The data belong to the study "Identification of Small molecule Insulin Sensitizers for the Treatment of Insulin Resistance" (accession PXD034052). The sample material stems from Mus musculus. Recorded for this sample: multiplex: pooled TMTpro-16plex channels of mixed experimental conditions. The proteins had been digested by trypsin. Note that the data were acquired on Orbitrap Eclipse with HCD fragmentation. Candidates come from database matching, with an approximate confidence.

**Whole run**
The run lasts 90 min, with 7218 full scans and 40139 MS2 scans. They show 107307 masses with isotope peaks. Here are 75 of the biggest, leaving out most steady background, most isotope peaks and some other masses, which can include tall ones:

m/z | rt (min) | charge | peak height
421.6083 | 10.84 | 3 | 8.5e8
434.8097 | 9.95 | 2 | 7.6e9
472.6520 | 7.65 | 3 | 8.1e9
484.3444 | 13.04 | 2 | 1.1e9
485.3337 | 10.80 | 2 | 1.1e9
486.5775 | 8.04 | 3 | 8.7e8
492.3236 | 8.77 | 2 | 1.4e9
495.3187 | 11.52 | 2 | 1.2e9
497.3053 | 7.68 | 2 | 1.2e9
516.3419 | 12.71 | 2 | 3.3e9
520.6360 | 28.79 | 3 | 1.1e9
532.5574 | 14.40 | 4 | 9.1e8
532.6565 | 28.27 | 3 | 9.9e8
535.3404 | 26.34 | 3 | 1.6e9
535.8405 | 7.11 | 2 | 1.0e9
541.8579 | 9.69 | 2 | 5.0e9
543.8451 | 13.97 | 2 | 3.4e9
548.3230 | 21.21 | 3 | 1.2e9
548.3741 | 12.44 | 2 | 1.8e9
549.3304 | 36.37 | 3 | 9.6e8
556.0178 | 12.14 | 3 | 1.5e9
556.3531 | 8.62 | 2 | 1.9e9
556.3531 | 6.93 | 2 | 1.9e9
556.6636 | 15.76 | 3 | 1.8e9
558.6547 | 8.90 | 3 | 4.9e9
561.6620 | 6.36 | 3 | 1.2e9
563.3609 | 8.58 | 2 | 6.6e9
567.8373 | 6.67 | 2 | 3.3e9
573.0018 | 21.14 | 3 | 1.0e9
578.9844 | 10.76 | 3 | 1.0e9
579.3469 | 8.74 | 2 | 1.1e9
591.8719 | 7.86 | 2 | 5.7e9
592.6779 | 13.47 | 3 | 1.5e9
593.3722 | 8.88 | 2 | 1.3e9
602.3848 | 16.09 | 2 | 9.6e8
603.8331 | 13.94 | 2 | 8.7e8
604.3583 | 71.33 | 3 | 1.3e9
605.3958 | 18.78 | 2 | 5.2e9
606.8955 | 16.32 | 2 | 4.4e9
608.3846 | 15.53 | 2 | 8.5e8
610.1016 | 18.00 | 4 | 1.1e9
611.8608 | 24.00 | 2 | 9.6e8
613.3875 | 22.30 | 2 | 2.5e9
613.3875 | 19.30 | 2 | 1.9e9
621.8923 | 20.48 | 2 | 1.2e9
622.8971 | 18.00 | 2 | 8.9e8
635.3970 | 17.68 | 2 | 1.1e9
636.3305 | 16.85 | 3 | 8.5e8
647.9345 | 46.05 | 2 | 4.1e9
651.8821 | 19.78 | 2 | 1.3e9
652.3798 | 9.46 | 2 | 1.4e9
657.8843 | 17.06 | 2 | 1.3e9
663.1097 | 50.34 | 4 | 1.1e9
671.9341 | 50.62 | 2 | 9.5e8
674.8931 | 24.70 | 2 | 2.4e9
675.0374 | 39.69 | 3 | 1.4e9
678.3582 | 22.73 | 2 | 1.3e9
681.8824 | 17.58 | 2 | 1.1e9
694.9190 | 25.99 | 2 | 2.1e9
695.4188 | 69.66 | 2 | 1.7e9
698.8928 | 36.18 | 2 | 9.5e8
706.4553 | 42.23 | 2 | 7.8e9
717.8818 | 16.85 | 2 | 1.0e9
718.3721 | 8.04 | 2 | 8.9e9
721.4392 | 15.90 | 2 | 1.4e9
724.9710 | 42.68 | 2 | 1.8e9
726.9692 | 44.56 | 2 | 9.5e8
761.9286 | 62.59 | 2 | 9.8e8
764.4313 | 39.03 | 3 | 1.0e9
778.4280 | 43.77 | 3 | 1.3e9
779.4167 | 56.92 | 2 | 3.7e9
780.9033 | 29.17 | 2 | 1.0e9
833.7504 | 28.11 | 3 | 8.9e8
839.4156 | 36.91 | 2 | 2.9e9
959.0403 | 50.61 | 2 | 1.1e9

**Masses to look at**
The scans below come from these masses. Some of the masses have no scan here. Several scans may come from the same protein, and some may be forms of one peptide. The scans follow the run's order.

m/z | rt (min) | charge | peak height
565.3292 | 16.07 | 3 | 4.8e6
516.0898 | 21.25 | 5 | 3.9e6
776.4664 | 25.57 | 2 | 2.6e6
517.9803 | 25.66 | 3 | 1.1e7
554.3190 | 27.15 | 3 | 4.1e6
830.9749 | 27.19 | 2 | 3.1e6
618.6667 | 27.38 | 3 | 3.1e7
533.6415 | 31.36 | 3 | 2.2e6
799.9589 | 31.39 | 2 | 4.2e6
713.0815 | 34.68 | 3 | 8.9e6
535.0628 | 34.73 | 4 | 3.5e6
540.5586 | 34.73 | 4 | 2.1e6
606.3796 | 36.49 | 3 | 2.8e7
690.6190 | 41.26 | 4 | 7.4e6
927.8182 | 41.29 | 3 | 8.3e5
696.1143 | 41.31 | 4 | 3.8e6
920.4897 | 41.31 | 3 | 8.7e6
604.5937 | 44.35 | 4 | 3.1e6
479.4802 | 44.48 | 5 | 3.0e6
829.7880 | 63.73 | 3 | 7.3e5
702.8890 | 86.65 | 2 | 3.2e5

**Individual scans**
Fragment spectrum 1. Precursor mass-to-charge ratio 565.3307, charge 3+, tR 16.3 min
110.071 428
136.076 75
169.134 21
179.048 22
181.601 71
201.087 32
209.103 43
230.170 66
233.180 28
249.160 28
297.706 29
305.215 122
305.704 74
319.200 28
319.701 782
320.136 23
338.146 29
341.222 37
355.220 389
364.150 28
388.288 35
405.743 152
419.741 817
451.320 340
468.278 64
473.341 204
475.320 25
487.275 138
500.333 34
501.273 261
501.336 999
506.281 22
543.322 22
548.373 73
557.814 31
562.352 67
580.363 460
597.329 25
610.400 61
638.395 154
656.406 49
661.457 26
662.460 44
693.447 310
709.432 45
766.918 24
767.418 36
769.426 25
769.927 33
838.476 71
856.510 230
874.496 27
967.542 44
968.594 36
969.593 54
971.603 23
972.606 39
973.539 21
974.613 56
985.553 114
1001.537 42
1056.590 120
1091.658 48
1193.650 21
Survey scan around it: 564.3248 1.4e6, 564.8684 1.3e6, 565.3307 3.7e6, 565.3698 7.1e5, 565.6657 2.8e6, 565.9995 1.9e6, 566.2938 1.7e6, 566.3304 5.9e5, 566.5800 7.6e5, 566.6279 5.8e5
Assigned peaks:
y1: 451.320
y2: 580.363
y3: 693.447
y4: 856.510
y5: 985.553
y6: 1056.590
y7: 1193.650
y7++: 597.329
b2: 501.336
b3: 638.395
b3++: 319.701
b4: 709.432
b4++: 355.220
b5: 838.476
b5++: 419.741
b6: 1001.537
b6++: 501.273
b7++: 557.814
y2-H2O: 562.352
y5-H2O: 967.542
a2: 473.341
a3: 610.400
a6: 973.539
int(AE): 201.087
int(HA): 209.103
int(HAE-H2O): 320.136
int(HAE): 338.146
int(AEY): 364.150
imm(H): 110.071
imm(Y): 136.076
tag ion: 305.215
Best match: (tmtpro)-PVHAEYLEK(tmtpro)
Assignment confidence: very high
Not ruled out: none found
From: Diphosphoinositol polyphosphate phosphohydrolase 2 (Nudt4, Q8R2U6) (or a close relative)

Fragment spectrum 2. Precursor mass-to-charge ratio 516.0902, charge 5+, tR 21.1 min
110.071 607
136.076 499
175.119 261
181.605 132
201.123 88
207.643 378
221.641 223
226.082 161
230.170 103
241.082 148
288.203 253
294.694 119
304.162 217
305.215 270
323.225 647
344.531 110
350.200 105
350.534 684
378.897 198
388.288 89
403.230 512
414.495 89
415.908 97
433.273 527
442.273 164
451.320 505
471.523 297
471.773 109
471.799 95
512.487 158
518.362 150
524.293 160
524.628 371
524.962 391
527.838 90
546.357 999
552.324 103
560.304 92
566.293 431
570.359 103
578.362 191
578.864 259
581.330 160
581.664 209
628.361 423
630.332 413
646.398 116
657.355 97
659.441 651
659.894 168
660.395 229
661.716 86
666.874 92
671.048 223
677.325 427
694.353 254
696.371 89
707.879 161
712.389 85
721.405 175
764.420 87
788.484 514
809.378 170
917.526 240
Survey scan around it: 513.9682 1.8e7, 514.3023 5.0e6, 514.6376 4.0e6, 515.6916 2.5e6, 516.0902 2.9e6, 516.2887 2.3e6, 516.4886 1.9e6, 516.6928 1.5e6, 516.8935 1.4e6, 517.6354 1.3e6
Assigned peaks: nothing assigned
Best match: no confident match

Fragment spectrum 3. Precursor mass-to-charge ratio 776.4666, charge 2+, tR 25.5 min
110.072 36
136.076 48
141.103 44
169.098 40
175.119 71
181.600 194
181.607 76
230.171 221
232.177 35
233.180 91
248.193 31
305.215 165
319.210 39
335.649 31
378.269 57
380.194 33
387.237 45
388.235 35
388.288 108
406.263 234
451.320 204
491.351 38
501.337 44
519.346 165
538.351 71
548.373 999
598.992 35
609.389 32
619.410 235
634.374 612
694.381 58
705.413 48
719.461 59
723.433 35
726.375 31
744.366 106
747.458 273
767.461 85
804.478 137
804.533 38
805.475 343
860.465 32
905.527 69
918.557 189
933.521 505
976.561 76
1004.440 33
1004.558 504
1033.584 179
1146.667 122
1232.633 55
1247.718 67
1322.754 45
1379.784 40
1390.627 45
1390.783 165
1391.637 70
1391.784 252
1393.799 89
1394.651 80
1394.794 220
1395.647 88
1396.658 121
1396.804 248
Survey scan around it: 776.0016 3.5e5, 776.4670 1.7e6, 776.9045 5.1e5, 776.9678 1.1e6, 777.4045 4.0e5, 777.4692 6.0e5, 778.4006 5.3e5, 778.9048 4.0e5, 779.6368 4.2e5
Assigned peaks:
y1: 451.320
y2: 548.373
y3: 619.410
y5: 805.475
y6: 918.557
y7: 1033.584
y8: 1146.667
b1: 406.263
b2: 519.346
b3: 634.374
b4: 747.458
b5: 804.478
b6: 933.521
b7: 1004.558
b2-H2O: 501.337
a1: 378.269
a2: 491.351
a4: 719.461
a6: 905.527
a7: 976.561
precursor-H2O++: 767.461
int(AP-CO): 141.103
int(AP): 169.098
tag ion: 305.215
Best match: (tmtpro)-TIDIGEAPK(tmtpro)
Assignment confidence: very high
Not ruled out: none found
From: Transmembrane emp24 domain-containing protein 2 (Tmed2, Q9R0Q3)

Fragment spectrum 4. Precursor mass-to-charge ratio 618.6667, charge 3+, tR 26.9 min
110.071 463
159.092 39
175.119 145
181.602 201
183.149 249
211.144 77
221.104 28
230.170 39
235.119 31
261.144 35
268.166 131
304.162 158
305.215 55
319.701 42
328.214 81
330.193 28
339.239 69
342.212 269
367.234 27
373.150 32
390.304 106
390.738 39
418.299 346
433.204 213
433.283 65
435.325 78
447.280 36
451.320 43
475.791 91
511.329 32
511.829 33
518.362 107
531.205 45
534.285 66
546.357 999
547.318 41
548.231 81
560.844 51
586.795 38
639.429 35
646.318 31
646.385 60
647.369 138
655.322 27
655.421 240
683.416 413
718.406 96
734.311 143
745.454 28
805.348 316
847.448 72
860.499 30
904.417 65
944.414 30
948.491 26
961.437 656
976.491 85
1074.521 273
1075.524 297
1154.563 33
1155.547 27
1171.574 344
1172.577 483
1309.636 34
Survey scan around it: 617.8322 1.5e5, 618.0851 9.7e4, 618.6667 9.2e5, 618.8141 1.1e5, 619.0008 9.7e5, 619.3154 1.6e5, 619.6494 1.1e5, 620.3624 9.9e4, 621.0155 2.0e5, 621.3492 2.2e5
Assigned peaks:
y1: 175.119
y2: 304.162
y3: 433.204
y4: 548.231
y5: 734.311
y6: 805.348
y7: 904.417
y8: 961.437
y9: 1074.521
y10: 1171.574
b1: 418.299
b2: 546.357
b3: 683.416
b3++: 342.212
b4++: 390.738
b5++: 447.280
b6++: 475.791
b8++: 560.844
y4-NH3: 531.205
y8-NH3: 944.414
a1: 390.304
a2: 518.362
a3: 655.421
int(PL-CO): 183.149
int(PL): 211.144
int(HP): 235.119
int(PLG): 268.166
int(PLGV): 367.234
int(AWD): 373.150
imm(H): 110.071
imm(W): 159.092
tag ion: 305.215
y9 isotope: 1075.524
y10 isotope: 1172.577
Best match: (tmtpro)-LQHPLGVAWDEER
Assignment confidence: very high
Not ruled out: none found
From: NHL repeat-containing protein 2 (Nhlrc2, Q8BZW8)

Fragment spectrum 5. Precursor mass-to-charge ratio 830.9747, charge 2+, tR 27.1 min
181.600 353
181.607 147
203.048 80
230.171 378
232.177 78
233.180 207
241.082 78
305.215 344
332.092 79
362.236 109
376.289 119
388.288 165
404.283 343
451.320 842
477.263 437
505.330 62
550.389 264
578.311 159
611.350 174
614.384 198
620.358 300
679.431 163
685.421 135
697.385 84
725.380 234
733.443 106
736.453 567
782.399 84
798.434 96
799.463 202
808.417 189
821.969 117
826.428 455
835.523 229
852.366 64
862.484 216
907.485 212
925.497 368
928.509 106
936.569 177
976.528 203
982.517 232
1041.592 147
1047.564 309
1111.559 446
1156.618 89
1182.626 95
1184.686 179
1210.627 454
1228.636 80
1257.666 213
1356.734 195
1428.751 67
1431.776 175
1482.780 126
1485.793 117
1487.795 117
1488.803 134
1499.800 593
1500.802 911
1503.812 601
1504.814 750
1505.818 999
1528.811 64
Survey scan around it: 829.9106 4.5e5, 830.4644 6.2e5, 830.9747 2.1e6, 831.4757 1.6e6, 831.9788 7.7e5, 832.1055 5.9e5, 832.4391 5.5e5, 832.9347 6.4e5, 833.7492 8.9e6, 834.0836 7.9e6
Assigned peaks:
y1: 451.320
y2: 550.389
y3: 679.431
y4: 736.453
y5: 835.523
y6: 936.569
y8: 1184.686
b1: 362.236
b2: 477.263
b3: 578.311
b4: 725.380
b5: 826.428
b6: 925.497
b7: 982.517
b8: 1111.559
b9: 1210.627
b5-H2O: 808.417
b6-H2O: 907.485
a4: 697.385
a5: 798.434
a9: 1182.626
precursor-H2O++: 821.969
tag ion: 305.215
Best match: (tmtpro)-GDTFTVGEVK(tmtpro)
Assignment confidence: very high
Not ruled out: none found
From: DNA topoisomerase 3-beta-1 (Top3b, Q9Z321)

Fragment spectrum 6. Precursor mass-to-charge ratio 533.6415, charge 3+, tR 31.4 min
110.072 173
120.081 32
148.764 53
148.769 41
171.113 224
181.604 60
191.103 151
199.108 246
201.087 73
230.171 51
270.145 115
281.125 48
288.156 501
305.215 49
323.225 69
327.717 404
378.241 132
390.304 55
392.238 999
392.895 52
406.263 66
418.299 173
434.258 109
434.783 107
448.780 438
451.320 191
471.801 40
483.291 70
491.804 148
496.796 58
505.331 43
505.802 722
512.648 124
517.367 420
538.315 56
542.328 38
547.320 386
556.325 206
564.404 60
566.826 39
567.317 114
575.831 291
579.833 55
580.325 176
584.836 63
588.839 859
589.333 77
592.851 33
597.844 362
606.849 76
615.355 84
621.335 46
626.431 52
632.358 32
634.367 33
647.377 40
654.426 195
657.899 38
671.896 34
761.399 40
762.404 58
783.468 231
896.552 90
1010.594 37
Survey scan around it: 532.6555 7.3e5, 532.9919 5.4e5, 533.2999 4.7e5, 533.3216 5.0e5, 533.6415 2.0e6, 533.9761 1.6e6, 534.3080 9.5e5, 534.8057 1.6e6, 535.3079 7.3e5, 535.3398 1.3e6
Assigned peaks:
y2: 191.103
y3: 288.156
b1: 418.299
b2: 517.367
b3: 654.426
b3++: 327.717
b4: 783.468
b4++: 392.238
b5: 896.552
b5++: 448.780
b6: 1010.594
b6++: 505.802
b7++: 556.325
b8++: 606.849
y3-H2O: 270.145
b6-H2O++: 496.796
b7-H2O++: 547.320
b8-H2O++: 597.844
b9-H2O++: 647.377
a1: 390.304
a3: 626.431
int(PT-CO): 171.113
int(PT): 199.108
imm(H): 110.072
tag ion: 305.215
Best match: (tmtpro)-IVHELNTTVPTA
Assignment confidence: very high
Not ruled out: none found
From: Protein MIX23 (Mix23, Q8R3Q6)

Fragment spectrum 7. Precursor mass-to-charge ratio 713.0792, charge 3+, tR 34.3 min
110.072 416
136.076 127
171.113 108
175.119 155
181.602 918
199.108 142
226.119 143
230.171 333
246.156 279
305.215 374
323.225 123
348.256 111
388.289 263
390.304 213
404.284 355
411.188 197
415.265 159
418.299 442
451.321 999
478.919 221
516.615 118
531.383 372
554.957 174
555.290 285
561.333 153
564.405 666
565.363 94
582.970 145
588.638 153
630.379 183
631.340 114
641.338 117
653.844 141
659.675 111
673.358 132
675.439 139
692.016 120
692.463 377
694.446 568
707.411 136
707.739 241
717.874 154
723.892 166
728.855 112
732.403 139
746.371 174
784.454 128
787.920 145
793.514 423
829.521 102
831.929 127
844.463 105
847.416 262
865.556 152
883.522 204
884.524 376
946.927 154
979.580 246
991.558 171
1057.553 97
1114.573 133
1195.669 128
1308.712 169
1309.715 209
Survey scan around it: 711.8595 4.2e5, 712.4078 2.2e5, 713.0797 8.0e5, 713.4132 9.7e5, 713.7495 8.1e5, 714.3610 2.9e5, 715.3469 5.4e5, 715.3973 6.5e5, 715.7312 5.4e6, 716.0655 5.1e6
Assigned peaks:
y1: 451.321
y2: 564.405
y3: 692.463
y4: 829.521
y4++: 415.265
b1: 418.299
b2: 531.383
b3: 694.446
b4: 793.514
b6: 979.580
b9: 1308.712
y3-NH3: 675.439
a1: 390.304
precursor-NH3+++: 707.411
imm(H): 110.072
imm(Y): 136.076
tag ion: 305.215
precursor-NH3+++ isotope: 707.739
b9 isotope: 1309.715
Best match: (tmtpro)-LLYVADTNNHQIK(tmtpro)
Assignment confidence: very high
Not ruled out: none found
From: NHL repeat-containing protein 2 (Nhlrc2, Q8BZW8)

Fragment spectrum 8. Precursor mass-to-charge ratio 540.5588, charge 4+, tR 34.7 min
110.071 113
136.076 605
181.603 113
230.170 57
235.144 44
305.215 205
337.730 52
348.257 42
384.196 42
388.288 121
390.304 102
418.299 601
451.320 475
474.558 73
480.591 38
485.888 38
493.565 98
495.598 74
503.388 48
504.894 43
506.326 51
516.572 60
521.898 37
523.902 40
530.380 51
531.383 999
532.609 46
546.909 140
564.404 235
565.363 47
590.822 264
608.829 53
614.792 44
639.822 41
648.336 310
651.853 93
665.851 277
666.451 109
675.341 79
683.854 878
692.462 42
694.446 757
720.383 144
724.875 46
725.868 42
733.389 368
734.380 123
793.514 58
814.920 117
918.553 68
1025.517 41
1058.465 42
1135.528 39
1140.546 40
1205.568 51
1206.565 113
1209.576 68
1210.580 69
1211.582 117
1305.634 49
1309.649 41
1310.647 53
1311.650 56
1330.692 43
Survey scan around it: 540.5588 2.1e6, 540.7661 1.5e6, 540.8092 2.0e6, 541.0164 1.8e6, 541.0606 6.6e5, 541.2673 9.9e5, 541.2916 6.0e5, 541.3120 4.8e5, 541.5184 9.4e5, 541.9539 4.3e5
Compared with scan 7, the neutral mass is about 21.99 Da heavier. Recurring here: scan 7's b1, b2, b3, b4, y1, y2 and y3. Moved by the same mass: scan 7's b9 to 1330.692.
Assigned peaks:
y1: 451.320
y2: 564.404
y3: 692.462
y8++: 648.336
y9++: 683.854
y10++: 733.389
y11++: 814.920
b1: 418.299
b2: 531.383
b3: 694.446
b4: 793.514
b9: 1330.692
b10++: 734.380
y8-NH3++: 639.822
y9-NH3++: 675.341
y10-NH3++: 724.875
b10-NH3++: 725.868
a1: 390.304
a2: 503.388
a3: 666.451
imm(H): 110.071
imm(Y): 136.076
tag ion: 305.215
Best match: (tmtpro)-LLYVADTNNHQIK(tmtpro) with a sodium ion in place of a proton (+21.982 Da); the site is not settled
Assignment confidence: high
Not ruled out: none found
From: NHL repeat-containing protein 2 (Nhlrc2, Q8BZW8)

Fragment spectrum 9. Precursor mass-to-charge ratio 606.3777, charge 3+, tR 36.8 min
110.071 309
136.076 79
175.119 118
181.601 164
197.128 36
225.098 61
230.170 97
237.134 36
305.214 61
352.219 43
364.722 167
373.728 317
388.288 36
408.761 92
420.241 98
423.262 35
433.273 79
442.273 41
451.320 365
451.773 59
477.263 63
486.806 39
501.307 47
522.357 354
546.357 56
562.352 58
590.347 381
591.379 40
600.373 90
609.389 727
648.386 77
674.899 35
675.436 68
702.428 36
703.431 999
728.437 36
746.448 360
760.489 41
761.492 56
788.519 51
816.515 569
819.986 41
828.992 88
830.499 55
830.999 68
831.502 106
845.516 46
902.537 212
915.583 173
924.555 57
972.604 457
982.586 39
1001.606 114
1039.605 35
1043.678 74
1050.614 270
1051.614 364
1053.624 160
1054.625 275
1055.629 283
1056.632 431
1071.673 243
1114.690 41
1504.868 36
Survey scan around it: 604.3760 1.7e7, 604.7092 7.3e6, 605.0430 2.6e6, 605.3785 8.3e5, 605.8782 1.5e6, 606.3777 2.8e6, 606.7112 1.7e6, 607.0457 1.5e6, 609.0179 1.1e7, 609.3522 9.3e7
Assigned peaks:
y1: 451.320
y2: 522.357
y3: 609.389
y4: 746.448
y4++: 373.728
y5: 845.516
y5++: 423.262
y6: 902.537
y6++: 451.773
y7: 1001.606
y7++: 501.307
y8: 1114.690
b1: 420.241
b2: 477.263
b3: 590.347
b4: 703.431
b5: 816.515
b6: 915.583
b7: 972.604
b8: 1071.673
b10++: 648.386
y3-H2O: 591.379
y4-H2O: 728.437
y4-H2O++: 364.722
b11-H2O++: 674.899
a3: 562.352
a4: 675.436
a5: 788.519
a8: 1043.678
precursor-H2O+++: 600.373
int(HS): 225.098
int(VH): 237.134
imm(H): 110.071
tag ion: 305.214
Best match: (tmtpro)-DGLLIVGVHSAK(tmtpro)
Assignment confidence: very high
Not ruled out: none found
From: NHL repeat-containing protein 2 (Nhlrc2, Q8BZW8)

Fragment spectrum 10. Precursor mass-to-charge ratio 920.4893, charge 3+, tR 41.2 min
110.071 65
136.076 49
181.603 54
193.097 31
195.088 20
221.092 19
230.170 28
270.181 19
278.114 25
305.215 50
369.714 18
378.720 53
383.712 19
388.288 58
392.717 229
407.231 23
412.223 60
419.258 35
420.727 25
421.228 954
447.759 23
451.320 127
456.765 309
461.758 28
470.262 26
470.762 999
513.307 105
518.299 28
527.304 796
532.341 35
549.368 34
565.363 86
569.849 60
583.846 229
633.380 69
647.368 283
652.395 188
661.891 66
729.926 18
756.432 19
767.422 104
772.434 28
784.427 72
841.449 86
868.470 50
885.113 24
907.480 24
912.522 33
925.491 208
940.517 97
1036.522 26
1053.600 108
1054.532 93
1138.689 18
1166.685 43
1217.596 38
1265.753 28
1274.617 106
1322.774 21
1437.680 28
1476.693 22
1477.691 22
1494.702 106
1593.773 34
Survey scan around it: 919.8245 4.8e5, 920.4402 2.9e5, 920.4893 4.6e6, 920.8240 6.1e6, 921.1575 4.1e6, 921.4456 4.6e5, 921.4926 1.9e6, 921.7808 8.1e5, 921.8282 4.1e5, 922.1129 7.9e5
Assigned peaks:
y1: 451.320
y2: 565.363
y3: 652.395
y4: 767.422
y5: 868.470
y6: 925.491
y7: 1054.532
y8: 1217.596
y9: 1274.617
y10: 1437.680
y11: 1494.702
y12: 1593.773
b1: 419.258
b2: 532.341
b3: 647.368
b4: 784.427
b4++: 392.717
b5: 841.449
b5++: 421.228
b6: 940.517
b6++: 470.762
b7: 1053.600
b7++: 527.304
b8: 1166.685
b8++: 583.846
b9: 1265.753
b9++: 633.380
b10: 1322.774
b10++: 661.891
y6-H2O: 907.480
y7-H2O: 1036.522
y11-H2O: 1476.693
b4-H2O++: 383.712
b5-H2O++: 412.223
b6-H2O++: 461.758
b7-H2O++: 518.299
a4: 756.432
a6: 912.522
a8: 1138.689
int(GY-CO): 193.097
int(HG): 195.088
int(GY): 221.092
int(GVL): 270.181
int(GYG): 278.114
imm(H): 110.071
imm(Y): 136.076
tag ion: 305.215
y11-H2O isotope: 1477.691
Best match: (tmtpro)-NLDHGVLLVGYGYEGTDSNK(tmtpro)
Assignment confidence: very high
Not ruled out: none found
From: Procathepsin L (Ctsl, P06797)

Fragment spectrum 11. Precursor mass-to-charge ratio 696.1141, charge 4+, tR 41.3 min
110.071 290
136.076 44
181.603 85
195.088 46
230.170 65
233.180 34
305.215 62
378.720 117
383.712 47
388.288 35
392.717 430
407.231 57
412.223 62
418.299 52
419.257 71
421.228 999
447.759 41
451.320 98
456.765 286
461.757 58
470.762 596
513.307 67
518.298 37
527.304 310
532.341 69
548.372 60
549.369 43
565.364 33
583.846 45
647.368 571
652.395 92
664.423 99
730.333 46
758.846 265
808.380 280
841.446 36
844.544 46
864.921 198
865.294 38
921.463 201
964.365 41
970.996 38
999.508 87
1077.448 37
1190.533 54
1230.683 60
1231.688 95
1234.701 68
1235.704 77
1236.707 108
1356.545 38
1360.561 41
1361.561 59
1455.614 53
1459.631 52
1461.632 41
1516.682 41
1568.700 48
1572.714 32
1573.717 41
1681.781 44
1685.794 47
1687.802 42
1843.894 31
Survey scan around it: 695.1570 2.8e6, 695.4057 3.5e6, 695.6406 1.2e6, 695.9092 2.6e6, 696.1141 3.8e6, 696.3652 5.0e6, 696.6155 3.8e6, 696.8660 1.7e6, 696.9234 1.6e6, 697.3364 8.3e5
Against scan 10, this peptide measures about 21.98 Da heavier. The peaks in common include that scan's b5, b5++, b6++, b7++, b8++, y1, y2 and y3. Moved by the same mass: that scan's y11 to 1516.682.
Assigned peaks:
y1: 451.320
y2: 565.364
y3: 652.395
y10++: 730.333
y11: 1516.682
y11++: 758.846
y12++: 808.380
y13++: 864.921
y14++: 921.463
y15++: 970.996
y16++: 999.508
b1: 419.257
b2: 532.341
b3: 647.368
b4++: 392.717
b5: 841.446
b5++: 421.228
b6++: 470.762
b7++: 527.304
b8++: 583.846
b4-H2O++: 383.712
b5-H2O++: 412.223
b6-H2O++: 461.757
b7-H2O++: 518.298
int(HG): 195.088
imm(H): 110.071
imm(Y): 136.076
tag ion: 305.215
Best match: (tmtpro)-NLDHGVLLVGYGYEGTDSNK(tmtpro) with a sodium ion in place of a proton (+21.982 Da); the site is not settled
Assignment confidence: high
Not ruled out: none found
From: Procathepsin L (Ctsl, P06797)

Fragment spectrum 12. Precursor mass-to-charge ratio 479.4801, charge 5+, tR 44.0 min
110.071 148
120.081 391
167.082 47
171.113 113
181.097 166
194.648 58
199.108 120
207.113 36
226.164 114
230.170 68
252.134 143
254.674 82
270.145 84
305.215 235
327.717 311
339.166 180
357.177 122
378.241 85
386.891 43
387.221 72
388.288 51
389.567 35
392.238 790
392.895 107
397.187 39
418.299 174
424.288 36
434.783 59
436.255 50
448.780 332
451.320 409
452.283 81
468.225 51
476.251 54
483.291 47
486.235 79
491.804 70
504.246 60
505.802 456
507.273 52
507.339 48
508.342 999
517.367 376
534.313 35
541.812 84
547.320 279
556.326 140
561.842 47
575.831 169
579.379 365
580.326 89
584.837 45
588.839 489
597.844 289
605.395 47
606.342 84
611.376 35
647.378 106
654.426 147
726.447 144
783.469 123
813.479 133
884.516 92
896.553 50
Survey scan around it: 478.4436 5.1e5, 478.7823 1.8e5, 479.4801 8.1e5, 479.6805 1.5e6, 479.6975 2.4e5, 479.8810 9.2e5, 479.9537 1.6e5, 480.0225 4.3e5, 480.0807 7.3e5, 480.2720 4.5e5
Against scan 6, this peptide measures about 794.46 Da heavier. Recurring here: scan 6's b3, b3++, b4, b4++, b5, b5++, b6++ and b7++.
Assigned peaks:
y1: 451.320
y1++: 226.164
y2: 508.342
y2++: 254.674
y3: 579.379
y4: 726.447
y5: 813.479
y6: 884.516
y8++: 541.812
b1: 418.299
b2: 517.367
b3: 654.426
b3++: 327.717
b4: 783.469
b4++: 392.238
b5: 896.553
b5++: 448.780
b6++: 505.802
b7++: 556.326
b7-H2O++: 547.320
b8-H2O++: 597.844
b9-H2O++: 647.378
int(PT-CO): 171.113
int(PT-H2O): 181.097
int(PT): 199.108
int(PTA-H2O): 252.134
int(PTA): 270.145
int(ELN-H2O): 339.166
int(ELN): 357.177
int(PTASF): 504.246
imm(H): 110.071
imm(F): 120.081
tag ion: 305.215
Best match: (tmtpro)-IVHELNTTVPTASFAGK(tmtpro)
Assignment confidence: very high
Not ruled out: none found
From: Protein MIX23 (Mix23, Q8R3Q6)

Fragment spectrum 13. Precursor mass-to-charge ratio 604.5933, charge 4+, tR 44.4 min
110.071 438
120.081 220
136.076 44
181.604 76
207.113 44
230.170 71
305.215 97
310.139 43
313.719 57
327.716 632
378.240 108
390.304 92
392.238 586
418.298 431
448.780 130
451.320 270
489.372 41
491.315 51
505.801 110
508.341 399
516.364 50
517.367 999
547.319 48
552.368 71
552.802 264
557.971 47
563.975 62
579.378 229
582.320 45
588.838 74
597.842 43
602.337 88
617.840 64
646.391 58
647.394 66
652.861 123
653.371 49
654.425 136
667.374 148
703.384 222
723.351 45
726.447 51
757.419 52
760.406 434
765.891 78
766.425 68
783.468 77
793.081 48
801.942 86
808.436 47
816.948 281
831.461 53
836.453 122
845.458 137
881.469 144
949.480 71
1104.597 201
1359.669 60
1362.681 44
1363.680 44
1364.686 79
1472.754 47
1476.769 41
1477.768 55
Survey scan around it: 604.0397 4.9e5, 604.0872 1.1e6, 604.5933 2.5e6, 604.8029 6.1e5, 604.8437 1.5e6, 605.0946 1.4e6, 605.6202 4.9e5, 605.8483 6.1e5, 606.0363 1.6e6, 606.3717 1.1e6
Assigned peaks: nothing assigned
Best match: no peptide assigned

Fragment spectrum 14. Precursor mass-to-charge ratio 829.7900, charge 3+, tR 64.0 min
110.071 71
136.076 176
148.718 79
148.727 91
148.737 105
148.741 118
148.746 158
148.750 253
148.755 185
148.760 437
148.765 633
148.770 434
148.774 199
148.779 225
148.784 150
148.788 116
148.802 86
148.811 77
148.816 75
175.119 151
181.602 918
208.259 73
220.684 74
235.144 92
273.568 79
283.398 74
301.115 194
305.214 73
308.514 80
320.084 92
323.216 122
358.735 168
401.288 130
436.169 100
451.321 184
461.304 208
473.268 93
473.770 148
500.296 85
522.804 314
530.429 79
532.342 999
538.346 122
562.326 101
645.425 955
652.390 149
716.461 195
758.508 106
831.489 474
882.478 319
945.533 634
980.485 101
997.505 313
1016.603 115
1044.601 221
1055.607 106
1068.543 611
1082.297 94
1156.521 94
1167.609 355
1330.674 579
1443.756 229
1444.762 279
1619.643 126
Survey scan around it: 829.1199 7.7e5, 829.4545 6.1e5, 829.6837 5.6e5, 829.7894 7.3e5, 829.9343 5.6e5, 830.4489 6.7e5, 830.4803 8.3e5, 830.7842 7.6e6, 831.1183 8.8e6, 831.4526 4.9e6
Assigned peaks:
y1: 175.119
y3: 401.288
y4: 538.346
y5: 652.390
y7: 882.478
y8: 997.505
y9: 1068.543
y10: 1167.609
y11: 1330.674
y12: 1443.756
b2: 461.304
b3: 532.342
b4: 645.425
b5: 716.461
b6: 831.489
b7: 945.533
b8: 1044.601
y8-NH3: 980.485
a8: 1016.603
int(ADN): 301.115
imm(H): 110.071
imm(Y): 136.076
tag ion: 305.214
y12 isotope: 1444.762
Best match: (tmtpro)-GVAIADNVIYVADTENHLIR
Assignment confidence: very high
Not ruled out: none found
From: NHL repeat-containing protein 2 (Nhlrc2, Q8BZW8)

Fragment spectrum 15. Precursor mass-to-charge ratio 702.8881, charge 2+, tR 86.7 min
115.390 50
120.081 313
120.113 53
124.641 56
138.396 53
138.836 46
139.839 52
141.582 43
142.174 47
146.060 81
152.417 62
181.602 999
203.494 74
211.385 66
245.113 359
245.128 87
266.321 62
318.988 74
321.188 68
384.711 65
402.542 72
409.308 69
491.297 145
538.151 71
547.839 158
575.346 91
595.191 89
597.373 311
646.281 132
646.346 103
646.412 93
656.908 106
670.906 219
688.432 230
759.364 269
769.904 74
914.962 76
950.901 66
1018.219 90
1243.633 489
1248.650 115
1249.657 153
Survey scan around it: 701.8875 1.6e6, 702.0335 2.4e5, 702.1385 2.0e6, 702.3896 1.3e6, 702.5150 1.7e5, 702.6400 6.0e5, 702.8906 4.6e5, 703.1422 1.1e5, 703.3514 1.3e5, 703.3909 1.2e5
Assigned peaks: nothing assigned
Best match: unidentified

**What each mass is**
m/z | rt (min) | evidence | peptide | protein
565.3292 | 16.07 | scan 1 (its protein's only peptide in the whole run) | (tmtpro)-PVHAEYLEK(tmtpro) | Nudt4 (or a close relative) (rests on one peptide)
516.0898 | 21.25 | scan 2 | unknown | -
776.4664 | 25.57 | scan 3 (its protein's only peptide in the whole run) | (tmtpro)-TIDIGEAPK(tmtpro) | Tmed2 (rests on one peptide)
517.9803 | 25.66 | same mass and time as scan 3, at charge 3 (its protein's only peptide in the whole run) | (tmtpro)-TIDIGEAPK(tmtpro) | Tmed2 (rests on one peptide)
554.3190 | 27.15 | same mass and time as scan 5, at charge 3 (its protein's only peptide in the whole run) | (tmtpro)-GDTFTVGEVK(tmtpro) | Top3b (rests on one peptide)
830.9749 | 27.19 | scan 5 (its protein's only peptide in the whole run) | (tmtpro)-GDTFTVGEVK(tmtpro) | Top3b (rests on one peptide)
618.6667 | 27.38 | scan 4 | (tmtpro)-LQHPLGVAWDEER | Nhlrc2
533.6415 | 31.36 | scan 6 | (tmtpro)-IVHELNTTVPTA | Mix23
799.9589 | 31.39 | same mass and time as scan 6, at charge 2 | (tmtpro)-IVHELNTTVPTA | Mix23
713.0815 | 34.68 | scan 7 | (tmtpro)-LLYVADTNNHQIK(tmtpro) | Nhlrc2
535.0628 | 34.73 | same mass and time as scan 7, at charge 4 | (tmtpro)-LLYVADTNNHQIK(tmtpro) | Nhlrc2
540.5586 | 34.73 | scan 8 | (tmtpro)-LLYVADTNNHQIK(tmtpro) with a sodium ion in place of a proton (+21.982 Da); the site is not settled | Nhlrc2
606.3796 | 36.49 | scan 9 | (tmtpro)-DGLLIVGVHSAK(tmtpro) | Nhlrc2
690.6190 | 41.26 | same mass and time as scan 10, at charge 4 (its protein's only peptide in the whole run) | (tmtpro)-NLDHGVLLVGYGYEGTDSNK(tmtpro) | Ctsl (rests on one peptide)
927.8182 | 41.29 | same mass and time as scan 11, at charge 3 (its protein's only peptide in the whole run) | (tmtpro)-NLDHGVLLVGYGYEGTDSNK(tmtpro) with a sodium ion in place of a proton (+21.982 Da) (unlocalised) | Ctsl (rests on one peptide)
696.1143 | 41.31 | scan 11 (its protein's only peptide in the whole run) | (tmtpro)-NLDHGVLLVGYGYEGTDSNK(tmtpro) + a sodium ion in place of a proton (+21.982 Da) (site open) | Ctsl (rests on one peptide)
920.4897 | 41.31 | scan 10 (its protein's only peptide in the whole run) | (tmtpro)-NLDHGVLLVGYGYEGTDSNK(tmtpro) | Ctsl (rests on one peptide)
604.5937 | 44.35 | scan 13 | unknown | -
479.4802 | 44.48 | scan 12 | (tmtpro)-IVHELNTTVPTASFAGK(tmtpro) | Mix23
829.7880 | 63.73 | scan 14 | (tmtpro)-GVAIADNVIYVADTENHLIR | Nhlrc2
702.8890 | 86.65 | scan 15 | unknown | -

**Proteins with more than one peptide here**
- Scans 4, 7, 8, 9 and 14: 4 peptides of NHL repeat-containing protein 2 (Nhlrc2, Q8BZW8). These scans cover residues 111-122, 283-302, 474-486 and 544-556 of its 725 residues.
- Scans 6 and 12: 2 peptides of Protein MIX23 (Mix23, Q8R3Q6). These scans cover residues 30-46 of its 144 residues.